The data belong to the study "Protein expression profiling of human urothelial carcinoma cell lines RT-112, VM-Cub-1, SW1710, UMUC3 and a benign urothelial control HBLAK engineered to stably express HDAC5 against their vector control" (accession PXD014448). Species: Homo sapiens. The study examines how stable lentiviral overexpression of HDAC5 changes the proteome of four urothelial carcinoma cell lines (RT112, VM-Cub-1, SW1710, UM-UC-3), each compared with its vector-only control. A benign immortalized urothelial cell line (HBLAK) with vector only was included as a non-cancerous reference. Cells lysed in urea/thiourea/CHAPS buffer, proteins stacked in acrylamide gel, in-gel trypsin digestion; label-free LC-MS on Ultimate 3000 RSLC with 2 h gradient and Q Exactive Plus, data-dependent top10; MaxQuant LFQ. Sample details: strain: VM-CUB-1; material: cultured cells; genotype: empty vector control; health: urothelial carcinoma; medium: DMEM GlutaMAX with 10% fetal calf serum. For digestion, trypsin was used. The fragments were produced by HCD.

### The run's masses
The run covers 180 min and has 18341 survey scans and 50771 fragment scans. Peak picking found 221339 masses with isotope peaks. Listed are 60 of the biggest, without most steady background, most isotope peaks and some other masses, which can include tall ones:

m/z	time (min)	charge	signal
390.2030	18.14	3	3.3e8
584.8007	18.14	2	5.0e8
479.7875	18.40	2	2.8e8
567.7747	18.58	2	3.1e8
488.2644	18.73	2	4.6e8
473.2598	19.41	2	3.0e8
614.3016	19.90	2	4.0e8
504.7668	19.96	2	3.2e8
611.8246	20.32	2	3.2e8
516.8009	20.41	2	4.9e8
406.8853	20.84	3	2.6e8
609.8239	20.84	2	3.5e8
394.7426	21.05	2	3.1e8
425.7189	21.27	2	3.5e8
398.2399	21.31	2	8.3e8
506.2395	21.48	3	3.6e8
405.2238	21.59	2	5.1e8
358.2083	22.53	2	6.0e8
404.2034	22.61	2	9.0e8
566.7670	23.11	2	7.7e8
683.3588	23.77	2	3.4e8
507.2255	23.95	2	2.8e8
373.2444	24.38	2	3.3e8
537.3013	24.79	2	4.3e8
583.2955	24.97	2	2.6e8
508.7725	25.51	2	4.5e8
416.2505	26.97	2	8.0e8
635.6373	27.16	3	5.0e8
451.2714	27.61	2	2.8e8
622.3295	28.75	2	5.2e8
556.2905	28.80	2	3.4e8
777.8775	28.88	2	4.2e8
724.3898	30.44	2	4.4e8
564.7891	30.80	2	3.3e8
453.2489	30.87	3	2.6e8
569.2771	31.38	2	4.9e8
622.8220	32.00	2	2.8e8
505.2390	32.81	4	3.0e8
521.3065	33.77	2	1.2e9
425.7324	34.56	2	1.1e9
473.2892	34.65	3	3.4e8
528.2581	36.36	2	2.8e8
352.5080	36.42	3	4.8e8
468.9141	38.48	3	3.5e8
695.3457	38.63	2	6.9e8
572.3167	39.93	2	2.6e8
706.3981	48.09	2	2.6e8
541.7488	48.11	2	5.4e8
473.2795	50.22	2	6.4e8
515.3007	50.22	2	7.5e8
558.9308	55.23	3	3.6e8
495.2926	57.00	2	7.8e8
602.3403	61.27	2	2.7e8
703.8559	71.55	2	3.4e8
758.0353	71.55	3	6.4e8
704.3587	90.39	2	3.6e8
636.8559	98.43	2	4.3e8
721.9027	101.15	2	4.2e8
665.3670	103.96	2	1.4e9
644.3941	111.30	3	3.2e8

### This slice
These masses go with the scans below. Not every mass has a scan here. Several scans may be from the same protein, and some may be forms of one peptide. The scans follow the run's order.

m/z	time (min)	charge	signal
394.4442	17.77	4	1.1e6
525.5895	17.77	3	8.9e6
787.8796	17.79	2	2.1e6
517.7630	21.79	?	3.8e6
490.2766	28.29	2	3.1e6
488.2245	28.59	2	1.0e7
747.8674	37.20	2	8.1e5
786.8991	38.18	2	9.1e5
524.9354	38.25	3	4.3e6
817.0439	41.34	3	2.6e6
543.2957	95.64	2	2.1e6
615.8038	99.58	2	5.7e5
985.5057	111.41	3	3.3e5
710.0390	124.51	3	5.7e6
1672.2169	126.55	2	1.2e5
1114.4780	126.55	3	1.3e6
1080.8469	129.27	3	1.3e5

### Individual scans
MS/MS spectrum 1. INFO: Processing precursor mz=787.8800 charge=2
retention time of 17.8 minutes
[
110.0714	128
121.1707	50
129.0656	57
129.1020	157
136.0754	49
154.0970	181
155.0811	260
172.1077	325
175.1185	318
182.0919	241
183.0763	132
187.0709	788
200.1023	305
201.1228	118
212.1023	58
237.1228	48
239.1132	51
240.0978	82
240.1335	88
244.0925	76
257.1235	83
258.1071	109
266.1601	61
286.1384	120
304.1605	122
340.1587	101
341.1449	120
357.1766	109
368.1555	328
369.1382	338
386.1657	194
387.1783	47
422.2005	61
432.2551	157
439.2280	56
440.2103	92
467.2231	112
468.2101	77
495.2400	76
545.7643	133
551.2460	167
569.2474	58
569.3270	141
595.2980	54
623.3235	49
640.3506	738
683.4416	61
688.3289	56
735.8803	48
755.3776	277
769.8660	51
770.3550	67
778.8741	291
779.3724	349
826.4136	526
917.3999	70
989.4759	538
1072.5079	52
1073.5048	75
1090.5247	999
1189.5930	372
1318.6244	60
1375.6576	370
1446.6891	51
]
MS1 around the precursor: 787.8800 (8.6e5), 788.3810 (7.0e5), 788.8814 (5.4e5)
Identified fragments: {"1090.5247": "y9+", "187.0709": "int(GE)", "640.3506": "y5+", "989.4759": "y8+", "826.4136": "y7+", "1189.5930": "y10+", "1375.6576": "y12+", "779.3724": "precursor-NH3++", "369.1382": "b4-NH3+", "368.1555": "b4-H2O+", "172.1077": "a2+", "175.1185": "y1+", "200.1023": "b2+", "778.8741": "precursor-H2O++", "755.3776": "y6+", "182.0919": "b2-H2O+", "386.1657": "b4+", "432.2551": "y3+", "545.7643": "y9++", "183.0763": "b2-NH3+", "110.0714": "imm. H", "304.1605": "y2+", "286.1384": "int(GEV)", "201.1228": "int(VT)", "467.2231": "b5-H2O+", "258.1071": "int(AGE)", "357.1766": "int(AGEV)", "257.1235": "b3+", "240.0978": "b3-NH3+", "468.2101": "b5-NH3+", "495.2400": "y8++", "1073.5048": "y9-NH3+", "917.3999": "b9-H2O+", "266.1601": "int(HK)", "1318.6244": "y11+", "129.0656": "int(AG)", "688.3289": "y12++", "595.2980": "y10++", "1072.5079": "y9-H2O+", "239.1132": "b3-H2O+", "1446.6891": "y13+", "136.0754": "imm. Y", "623.3235": "y5-NH3+"}
Proposed sequence: QAGEVTYADAHKER
Estimated confidence: 0.99
Protein: Serine/arginine-rich splicing factor 6 (SRSF6, Q13247)

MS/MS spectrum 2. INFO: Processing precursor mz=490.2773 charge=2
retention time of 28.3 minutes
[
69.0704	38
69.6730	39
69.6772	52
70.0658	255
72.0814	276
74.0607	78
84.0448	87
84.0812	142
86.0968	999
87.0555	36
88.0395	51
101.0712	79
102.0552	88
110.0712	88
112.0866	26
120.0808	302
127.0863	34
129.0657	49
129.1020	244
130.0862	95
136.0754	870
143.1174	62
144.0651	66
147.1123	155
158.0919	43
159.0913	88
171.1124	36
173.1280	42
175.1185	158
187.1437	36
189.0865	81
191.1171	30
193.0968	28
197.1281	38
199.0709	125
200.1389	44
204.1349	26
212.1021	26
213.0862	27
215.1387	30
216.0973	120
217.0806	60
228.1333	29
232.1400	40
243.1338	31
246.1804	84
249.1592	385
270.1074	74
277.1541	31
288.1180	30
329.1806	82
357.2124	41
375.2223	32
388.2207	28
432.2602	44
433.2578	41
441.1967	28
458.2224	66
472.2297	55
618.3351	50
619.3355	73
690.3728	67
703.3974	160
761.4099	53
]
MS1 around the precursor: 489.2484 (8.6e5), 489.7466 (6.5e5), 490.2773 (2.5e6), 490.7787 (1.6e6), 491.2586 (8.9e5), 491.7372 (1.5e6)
Identified fragments: {"86.0968": "imm. L/I", "136.0754": "imm. Y", "249.1592": "a2+", "72.0814": "imm. V", "129.1020": "y1-H2O+", "703.3974": "y6+", "147.1123": "y1+", "84.0812": "imm. K-NH3", "216.0973": "int(TN)", "130.0862": "y1-NH3+", "102.0552": "imm. E", "84.0448": "imm. E-H2O", "246.1804": "y2+", "329.1806": "int(ITN)", "74.0607": "imm. T", "458.2224": "int(TNLE)", "200.1389": "int(NL-CO)", "357.2124": "y3-H2O+", "197.1281": "int(IT-H2O)", "87.0555": "imm. N", "187.1437": "int(IT-CO)", "375.2223": "y3+", "243.1338": "int(LE)", "277.1541": "b2+", "215.1387": "int(IT)", "228.1333": "int(NL)"}
Proposed sequence: YITNLEVK
Estimated confidence: 0.95
Protein: Testis-specific Y-encoded-like protein 1 (TSPYL1, Q9H0U9) (or a close relative)

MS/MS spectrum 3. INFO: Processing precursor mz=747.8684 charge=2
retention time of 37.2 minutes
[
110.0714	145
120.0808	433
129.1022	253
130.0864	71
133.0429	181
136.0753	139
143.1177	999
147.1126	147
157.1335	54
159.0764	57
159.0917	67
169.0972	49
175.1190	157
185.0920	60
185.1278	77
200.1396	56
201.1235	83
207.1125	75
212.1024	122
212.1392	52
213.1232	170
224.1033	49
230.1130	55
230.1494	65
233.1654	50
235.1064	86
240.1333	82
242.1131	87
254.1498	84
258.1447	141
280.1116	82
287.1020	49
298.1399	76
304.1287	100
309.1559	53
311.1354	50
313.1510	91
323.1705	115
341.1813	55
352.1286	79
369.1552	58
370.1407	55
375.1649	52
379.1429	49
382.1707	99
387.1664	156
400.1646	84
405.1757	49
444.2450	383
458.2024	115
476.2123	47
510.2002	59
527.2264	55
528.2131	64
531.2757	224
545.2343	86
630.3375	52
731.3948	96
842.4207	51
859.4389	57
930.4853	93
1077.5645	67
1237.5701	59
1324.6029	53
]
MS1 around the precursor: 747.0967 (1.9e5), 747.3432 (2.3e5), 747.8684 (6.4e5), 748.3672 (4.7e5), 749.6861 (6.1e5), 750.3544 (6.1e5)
Identified fragments: {"143.1177": "a1+", "120.0808": "imm. F", "444.2450": "y4+", "129.1022": "y1-H2O+", "531.2757": "y5+", "133.0429": "imm. C(cam)", "147.1126": "y1+", "258.1447": "b2+", "212.1024": "int(QT-H2O)", "731.3948": "y7+", "930.4853": "y9+", "400.1646": "b3-H2O+", "201.1235": "int(TV)", "240.1333": "b2-H2O+", "298.1399": "int(PAE)", "130.0864": "y1-NH3+", "1077.5645": "y10+", "230.1494": "a2+", "185.0920": "int(SP)", "1237.5701": "y11+", "859.4389": "y8+", "230.1130": "int(QT)", "1324.6029": "y12+", "630.3375": "y6+", "842.4207": "y8-NH3+", "379.1429": "int(C[+57.0215]FA)", "169.0972": "int(PA)"}
Proposed sequence: [+57.0215]-LSC[+57.0215]FAQTVSPAEK
Estimated confidence: 0.80
Also possible: something else, probability 0.20
Protein: Fascin (FSCN1, Q16658), if the peptide is right

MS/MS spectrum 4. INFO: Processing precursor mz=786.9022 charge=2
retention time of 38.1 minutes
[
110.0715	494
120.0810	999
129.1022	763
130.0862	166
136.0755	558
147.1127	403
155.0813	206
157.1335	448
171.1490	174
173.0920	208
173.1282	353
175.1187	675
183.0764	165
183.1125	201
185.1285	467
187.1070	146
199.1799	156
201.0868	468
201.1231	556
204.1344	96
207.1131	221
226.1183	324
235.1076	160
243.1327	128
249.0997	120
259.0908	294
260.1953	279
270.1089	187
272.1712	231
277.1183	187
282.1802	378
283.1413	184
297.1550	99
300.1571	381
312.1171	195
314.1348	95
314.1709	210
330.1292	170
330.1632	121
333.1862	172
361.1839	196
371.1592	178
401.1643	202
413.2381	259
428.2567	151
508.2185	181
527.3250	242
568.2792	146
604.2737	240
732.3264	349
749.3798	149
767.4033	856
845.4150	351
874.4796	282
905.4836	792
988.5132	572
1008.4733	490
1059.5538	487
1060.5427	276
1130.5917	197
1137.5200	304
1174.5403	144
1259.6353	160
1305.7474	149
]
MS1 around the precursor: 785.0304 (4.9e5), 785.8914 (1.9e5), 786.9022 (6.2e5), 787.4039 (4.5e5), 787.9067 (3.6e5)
Identified fragments: {"175.1187": "y1+", "988.5132": "y10+", "1059.5538": "y11+", "185.1285": "b2+", "157.1335": "a2+", "874.4796": "y9+", "314.1709": "b3+", "1130.5917": "y12+", "333.1862": "y3+", "1259.6353": "y13+", "428.2567": "y4-H2O+"}
Proposed sequence: ALEEAANSGGLNLSAR
Estimated confidence: 0.99
Protein: Leucine-rich repeat and calponin homology domain-containing protein 1 (LRCH1, Q9Y2L9)
Further peaks fit a co-eluting peptide: EASFEYLQNEGER/2 at m/z 786.35, with b2+ 201.0868, y3+ 361.1839, y6+ 732.3264, y7+ 845.4150, y8+ 1008.4733, y9+ 1137.5200

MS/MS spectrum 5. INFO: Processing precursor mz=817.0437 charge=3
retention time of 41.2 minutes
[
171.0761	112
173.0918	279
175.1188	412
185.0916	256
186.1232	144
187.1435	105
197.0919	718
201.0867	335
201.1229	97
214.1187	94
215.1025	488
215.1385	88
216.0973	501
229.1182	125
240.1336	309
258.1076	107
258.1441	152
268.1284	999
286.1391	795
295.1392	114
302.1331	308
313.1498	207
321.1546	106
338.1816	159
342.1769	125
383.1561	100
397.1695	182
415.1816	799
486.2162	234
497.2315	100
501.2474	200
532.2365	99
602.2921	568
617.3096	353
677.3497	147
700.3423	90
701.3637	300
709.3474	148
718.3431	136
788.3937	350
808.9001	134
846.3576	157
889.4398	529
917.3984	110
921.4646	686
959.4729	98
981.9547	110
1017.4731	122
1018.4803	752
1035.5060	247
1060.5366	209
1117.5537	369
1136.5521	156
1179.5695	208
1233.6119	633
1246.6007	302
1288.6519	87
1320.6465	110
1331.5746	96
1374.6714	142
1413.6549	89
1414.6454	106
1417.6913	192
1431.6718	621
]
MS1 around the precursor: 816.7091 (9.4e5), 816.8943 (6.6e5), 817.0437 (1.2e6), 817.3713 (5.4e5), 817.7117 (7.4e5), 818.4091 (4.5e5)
Identified fragments: -
Proposed sequence: none found

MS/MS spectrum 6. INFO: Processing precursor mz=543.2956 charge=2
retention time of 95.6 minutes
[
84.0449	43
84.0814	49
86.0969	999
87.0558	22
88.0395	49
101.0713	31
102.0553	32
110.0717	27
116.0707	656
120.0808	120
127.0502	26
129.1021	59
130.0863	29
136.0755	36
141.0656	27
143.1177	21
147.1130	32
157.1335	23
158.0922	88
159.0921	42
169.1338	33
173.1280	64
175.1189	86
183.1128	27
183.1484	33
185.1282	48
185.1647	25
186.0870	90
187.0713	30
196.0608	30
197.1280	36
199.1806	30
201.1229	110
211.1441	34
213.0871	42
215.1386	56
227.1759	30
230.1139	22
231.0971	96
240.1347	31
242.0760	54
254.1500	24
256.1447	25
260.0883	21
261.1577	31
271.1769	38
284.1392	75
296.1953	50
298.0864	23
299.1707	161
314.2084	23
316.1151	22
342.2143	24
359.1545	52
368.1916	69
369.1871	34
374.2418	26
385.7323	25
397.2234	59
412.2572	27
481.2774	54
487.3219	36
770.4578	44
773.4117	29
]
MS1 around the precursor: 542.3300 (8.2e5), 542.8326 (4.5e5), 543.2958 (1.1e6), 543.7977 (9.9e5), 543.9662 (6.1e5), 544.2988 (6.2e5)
Identified fragments: {"86.0969": "imm. L/I", "116.0707": "y1+", "299.1707": "b3+", "201.1229": "int(LS)", "231.0971": "y2+", "186.0870": "b2+", "158.0922": "a2+", "173.1280": "int(LS-CO)", "481.2774": "b5-H2O+", "242.0760": "int(GSD-H2O)", "359.1545": "int(VGSD)", "296.1953": "int(LLS-H2O)", "88.0395": "imm. D", "185.1282": "int(AL)", "213.0871": "y2-H2O+", "271.1769": "a3+", "199.1806": "int(LL-CO)", "227.1759": "int(LL)", "183.1128": "int(LS-H2O)", "412.2572": "b4+", "314.2084": "int(LLS)", "157.1335": "int(AL-CO)", "87.0558": "a1+", "260.0883": "int(GSD)"}
Proposed sequence: NALLSLVGSDP
Estimated confidence: 0.99
Protein: Annexin A8 (ANXA8, P13928) (or a close relative)

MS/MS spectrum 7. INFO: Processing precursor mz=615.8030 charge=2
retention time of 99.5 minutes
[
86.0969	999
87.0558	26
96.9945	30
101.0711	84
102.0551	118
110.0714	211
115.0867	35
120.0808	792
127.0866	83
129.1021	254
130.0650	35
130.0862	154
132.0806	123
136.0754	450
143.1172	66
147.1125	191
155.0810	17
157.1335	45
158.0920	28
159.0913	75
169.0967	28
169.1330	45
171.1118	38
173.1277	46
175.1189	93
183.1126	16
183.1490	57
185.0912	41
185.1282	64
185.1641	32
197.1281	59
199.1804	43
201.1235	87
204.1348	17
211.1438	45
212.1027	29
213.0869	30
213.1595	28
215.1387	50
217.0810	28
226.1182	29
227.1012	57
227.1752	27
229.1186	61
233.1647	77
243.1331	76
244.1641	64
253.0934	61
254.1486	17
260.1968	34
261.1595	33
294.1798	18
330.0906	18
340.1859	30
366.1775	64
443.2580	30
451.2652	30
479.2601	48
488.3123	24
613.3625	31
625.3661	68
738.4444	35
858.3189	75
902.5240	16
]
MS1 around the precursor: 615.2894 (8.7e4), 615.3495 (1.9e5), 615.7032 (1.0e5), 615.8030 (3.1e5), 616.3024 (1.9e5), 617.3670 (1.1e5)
Identified fragments: {"86.0969": "imm. L/I", "129.1021": "y1-H2O+", "110.0714": "imm. H", "147.1125": "y1+", "130.0862": "y1-NH3+", "102.0551": "imm. E", "858.3189": "b7+", "366.1775": "int(HDL)", "260.1968": "y2+", "217.0810": "b2+"}
Proposed sequence: TDEHDLM[+15.9949]LLK
Estimated confidence: 0.90
Protein: Kallikrein-10 (KLK10, O43240)

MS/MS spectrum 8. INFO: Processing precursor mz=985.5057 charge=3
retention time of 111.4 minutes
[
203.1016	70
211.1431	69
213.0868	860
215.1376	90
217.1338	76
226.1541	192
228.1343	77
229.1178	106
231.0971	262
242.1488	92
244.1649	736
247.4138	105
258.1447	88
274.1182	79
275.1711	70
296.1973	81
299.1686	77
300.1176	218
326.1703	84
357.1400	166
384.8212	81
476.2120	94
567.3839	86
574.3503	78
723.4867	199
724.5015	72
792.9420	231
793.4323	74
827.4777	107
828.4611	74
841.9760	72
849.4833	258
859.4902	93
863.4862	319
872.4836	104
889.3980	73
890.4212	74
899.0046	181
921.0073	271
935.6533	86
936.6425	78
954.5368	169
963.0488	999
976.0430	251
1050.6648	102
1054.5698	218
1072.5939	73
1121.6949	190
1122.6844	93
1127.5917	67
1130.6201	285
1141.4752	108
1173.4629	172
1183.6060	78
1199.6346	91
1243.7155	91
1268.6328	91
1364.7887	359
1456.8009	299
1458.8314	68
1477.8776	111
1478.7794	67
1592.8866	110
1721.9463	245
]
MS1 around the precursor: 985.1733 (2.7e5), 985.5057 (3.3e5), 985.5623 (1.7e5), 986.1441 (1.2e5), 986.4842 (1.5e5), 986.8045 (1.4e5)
Identified fragments: {"213.0868": "b2-H2O+", "244.1649": "y2+", "1364.7887": "y12+", "231.0971": "b2+", "1721.9463": "y15+", "300.1176": "int(PDS)", "723.4867": "y6+", "226.1541": "y2-H2O+", "1121.6949": "y10+", "357.1400": "int(PDSG)", "1477.8776": "y13+", "1592.8866": "y14+", "1050.6648": "y9+", "1199.6346": "y22++", "935.6533": "y8+", "567.3839": "y5+", "326.1703": "b3-H2O+", "299.1686": "int(ANI)", "203.1016": "a2+", "1127.5917": "y20++"}
Proposed sequence: ETLPDSGFSANIEDINEADLVRPLLPK with an M+1 precursor
Estimated confidence: 0.60
Also possible: ETLPDSGFSAN[+0.9840]IEDINEADLVRPLLPK, probability 0.25; something else, probability 0.15
The extra dalton could be deamidation or an isotope peak.
Protein: Protein SON (SON, P18583)

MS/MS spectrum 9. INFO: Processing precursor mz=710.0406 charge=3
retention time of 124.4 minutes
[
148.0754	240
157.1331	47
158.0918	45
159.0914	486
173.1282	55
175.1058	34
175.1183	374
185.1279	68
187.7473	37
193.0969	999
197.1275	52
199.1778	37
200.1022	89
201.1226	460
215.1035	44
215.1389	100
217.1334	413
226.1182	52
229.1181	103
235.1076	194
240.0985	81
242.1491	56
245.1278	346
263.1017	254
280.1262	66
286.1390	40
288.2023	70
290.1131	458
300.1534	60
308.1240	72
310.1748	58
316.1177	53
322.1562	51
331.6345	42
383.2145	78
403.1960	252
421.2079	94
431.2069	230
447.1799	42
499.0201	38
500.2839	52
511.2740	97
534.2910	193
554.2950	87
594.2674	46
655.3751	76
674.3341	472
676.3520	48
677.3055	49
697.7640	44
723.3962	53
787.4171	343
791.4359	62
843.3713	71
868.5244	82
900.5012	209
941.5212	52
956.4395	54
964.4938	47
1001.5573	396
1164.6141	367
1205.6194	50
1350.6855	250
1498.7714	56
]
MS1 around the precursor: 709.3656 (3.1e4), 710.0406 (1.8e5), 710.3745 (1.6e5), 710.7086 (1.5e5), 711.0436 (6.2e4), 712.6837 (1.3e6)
Identified fragments: {"193.0969": "a1+", "159.0914": "imm. W", "674.3341": "y5+", "201.1226": "int(SL)", "290.1131": "b2-H2O+", "217.1334": "int(PF-CO)", "1001.5573": "y8+", "175.1183": "y1+", "1164.6141": "y9+", "245.1278": "int(PF)", "787.4171": "y6+", "403.1960": "b3-H2O+", "1350.6855": "y10+", "431.2069": "int(PFW)", "900.5012": "y7+", "534.2910": "b4+", "215.1389": "int(TL)", "511.2740": "y4+", "421.2079": "b3+", "200.1022": "int(QA)", "383.2145": "y3+", "308.1240": "b2+", "280.1262": "a2+", "173.1282": "int(SL-CO)", "197.1275": "int(TL-H2O)", "964.4938": "b7+", "594.2674": "int(PFWY)", "158.0918": "y1-NH3+"}
Proposed sequence: [+57.0215]-YSLLPFWYTLLYQAHR
Estimated confidence: 0.70
Also possible: something else, probability 0.30
Protein: Neutral alpha-glucosidase AB (GANAB, Q14697), if the peptide is right

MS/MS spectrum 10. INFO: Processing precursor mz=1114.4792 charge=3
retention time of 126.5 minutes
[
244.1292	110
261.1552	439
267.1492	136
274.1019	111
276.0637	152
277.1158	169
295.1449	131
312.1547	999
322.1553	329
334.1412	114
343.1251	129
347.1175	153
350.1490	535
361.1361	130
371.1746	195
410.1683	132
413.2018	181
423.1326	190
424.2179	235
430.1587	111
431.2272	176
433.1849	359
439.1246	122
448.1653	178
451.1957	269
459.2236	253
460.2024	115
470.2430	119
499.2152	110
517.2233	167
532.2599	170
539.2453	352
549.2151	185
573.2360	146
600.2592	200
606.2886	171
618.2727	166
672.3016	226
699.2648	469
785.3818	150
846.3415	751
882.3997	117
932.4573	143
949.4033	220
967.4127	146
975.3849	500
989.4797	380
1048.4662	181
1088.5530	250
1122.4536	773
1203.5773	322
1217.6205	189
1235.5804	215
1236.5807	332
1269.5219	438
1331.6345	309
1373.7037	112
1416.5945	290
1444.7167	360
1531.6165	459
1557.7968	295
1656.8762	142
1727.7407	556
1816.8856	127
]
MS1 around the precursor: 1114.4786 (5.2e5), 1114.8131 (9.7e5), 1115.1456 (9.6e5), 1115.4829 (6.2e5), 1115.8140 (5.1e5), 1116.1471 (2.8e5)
Identified fragments: {"312.1547": "int(PVD)", "1122.4536": "y8+", "846.3415": "y6+", "1727.7407": "y13+", "350.1490": "b2+", "975.3849": "y7+", "1531.6165": "y11+", "261.1552": "y2+", "1269.5219": "y9+", "433.1849": "b3-H2O+", "539.2453": "y4+", "322.1553": "a2+", "1416.5945": "y10+", "451.1957": "b3+", "459.2236": "int(PVDF)", "424.2179": "y3+", "949.4033": "b9-H2O+", "423.1326": "int(FC[+57.0215]D)", "413.2018": "int(DTPV)", "1048.4662": "b10-H2O+", "606.2886": "int(PVDFF)", "277.1158": "int(FE)", "347.1175": "int(GSDS)", "276.0637": "int(C[+57.0215]D)", "967.4127": "b9+", "267.1492": "int(FF-CO)", "410.1683": "int(DFF)", "295.1449": "int(FF)", "361.1361": "int(SDSA)", "439.1246": "int(C[+57.0215]DY)", "274.1019": "int(DSA)", "244.1292": "y2-NH3+"}
Proposed sequence: YWTVGSDSAVTSSGDTPVDFFFEFC[+57.0215]DYNK
Estimated confidence: 0.99
Protein: Fascin (FSCN1, Q16658)

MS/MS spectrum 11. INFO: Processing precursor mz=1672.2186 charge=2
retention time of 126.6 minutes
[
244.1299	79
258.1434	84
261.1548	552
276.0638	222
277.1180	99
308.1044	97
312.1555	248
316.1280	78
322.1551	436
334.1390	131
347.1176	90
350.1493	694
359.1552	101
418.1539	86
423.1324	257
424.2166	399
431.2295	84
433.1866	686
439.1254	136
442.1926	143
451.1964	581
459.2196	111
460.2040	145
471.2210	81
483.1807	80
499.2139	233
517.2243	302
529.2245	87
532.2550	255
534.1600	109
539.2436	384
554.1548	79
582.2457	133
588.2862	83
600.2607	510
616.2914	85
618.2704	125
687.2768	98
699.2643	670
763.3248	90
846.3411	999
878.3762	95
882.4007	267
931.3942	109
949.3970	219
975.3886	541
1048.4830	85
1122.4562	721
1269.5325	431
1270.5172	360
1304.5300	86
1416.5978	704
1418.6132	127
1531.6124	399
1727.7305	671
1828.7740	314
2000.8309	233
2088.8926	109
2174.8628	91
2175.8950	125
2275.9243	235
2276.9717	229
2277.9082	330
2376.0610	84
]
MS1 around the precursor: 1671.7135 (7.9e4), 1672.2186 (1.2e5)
Identified fragments: {"846.3411": "y6+", "1122.4562": "y8+", "1416.5978": "y10+", "350.1493": "b2+", "433.1866": "b3-H2O+", "1727.7305": "y13+", "699.2643": "y5+", "451.1964": "b3+", "261.1548": "y2+", "975.3886": "y7+", "322.1551": "a2+", "1269.5325": "y9+", "424.2166": "y3+", "1531.6124": "y11+", "539.2436": "y4+", "1828.7740": "y14+", "423.1324": "int(FC[+57.0215]D)", "532.2550": "b4-H2O+", "312.1555": "int(PVD)", "2275.9243": "y19+", "2000.8309": "y16+", "276.0638": "int(C[+57.0215]D)", "949.3970": "b9-H2O+", "439.1254": "int(C[+57.0215]DY)", "459.2196": "int(PVDF)", "359.1552": "int(VGSD)", "277.1180": "int(FE)", "308.1044": "int(FC[+57.0215])", "878.3762": "b8-H2O+", "2174.8628": "y18+", "347.1176": "int(GSDS)", "1048.4830": "b10-H2O+", "258.1434": "int(TVG)", "244.1299": "y2-NH3+"}
Proposed sequence: YWTVGSDSAVTSSGDTPVDFFFEFC[+57.0215]DYNK with an M+2 precursor
Estimated confidence: 0.99
Protein: Fascin (FSCN1, Q16658)

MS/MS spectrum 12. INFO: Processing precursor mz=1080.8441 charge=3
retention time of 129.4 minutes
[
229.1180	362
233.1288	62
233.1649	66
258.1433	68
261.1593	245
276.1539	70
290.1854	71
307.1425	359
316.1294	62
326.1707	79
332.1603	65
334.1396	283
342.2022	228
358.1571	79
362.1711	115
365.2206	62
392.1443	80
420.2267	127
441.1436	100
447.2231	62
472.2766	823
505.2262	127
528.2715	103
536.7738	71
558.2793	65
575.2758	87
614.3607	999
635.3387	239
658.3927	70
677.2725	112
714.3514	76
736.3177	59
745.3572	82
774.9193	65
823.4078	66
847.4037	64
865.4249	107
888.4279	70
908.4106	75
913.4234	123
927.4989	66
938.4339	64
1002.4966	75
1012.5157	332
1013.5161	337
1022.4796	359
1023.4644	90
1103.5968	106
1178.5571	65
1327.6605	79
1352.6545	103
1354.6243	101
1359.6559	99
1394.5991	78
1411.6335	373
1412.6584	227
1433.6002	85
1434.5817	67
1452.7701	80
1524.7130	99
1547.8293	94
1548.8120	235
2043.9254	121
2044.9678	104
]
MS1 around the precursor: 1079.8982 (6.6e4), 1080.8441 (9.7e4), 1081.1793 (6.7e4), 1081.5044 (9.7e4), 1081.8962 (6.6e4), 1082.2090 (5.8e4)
Identified fragments: {"307.1425": "y2+", "1022.4796": "y17++", "420.2267": "y3+", "913.4234": "y7+", "2043.9254": "y17+", "362.1711": "b3+", "677.2725": "b6+", "1354.6243": "b23++", "1433.6002": "y11+", "888.4279": "y14++"}
Proposed sequence: DVFADEFIFLPGNTLKDFEEGC[+57.0215]YLLC[+57.0215]K
Estimated confidence: 0.90
Protein: Dihydroxyacetone phosphate acyltransferase (GNPAT, O15228)

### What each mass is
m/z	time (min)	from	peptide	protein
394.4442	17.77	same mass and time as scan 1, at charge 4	QAGEVTYADAHKER	SRSF6
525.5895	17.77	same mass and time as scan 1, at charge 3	QAGEVTYADAHKER	SRSF6
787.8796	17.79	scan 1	QAGEVTYADAHKER	SRSF6
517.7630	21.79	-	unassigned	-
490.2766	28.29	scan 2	YITNLEVK	TSPYL1 (or a close relative)
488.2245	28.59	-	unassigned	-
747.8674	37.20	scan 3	[+57.0215]-LSC[+57.0215]FAQTVSPAEK (uncertain)	FSCN1, if the peptide is right
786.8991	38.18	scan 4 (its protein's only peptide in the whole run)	ALEEAANSGGLNLSAR	LRCH1 (rests on one peptide)
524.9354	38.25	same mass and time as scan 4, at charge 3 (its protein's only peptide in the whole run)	ALEEAANSGGLNLSAR	LRCH1 (rests on one peptide)
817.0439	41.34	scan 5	unassigned	-
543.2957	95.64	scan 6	NALLSLVGSDP	ANXA8 (or a close relative)
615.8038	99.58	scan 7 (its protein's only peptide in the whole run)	TDEHDLM[+15.9949]LLK	KLK10 (rests on one peptide)
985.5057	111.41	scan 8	ETLPDSGFSANIEDINEADLVRPLLPK with an M+1 precursor (uncertain)	SON
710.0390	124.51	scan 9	[+57.0215]-YSLLPFWYTLLYQAHR (uncertain)	GANAB, if the peptide is right
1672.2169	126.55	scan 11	YWTVGSDSAVTSSGDTPVDFFFEFC[+57.0215]DYNK with an M+2 precursor	FSCN1
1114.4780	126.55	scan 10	YWTVGSDSAVTSSGDTPVDFFFEFC[+57.0215]DYNK	FSCN1
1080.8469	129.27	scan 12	DVFADEFIFLPGNTLKDFEEGC[+57.0215]YLLC[+57.0215]K	GNPAT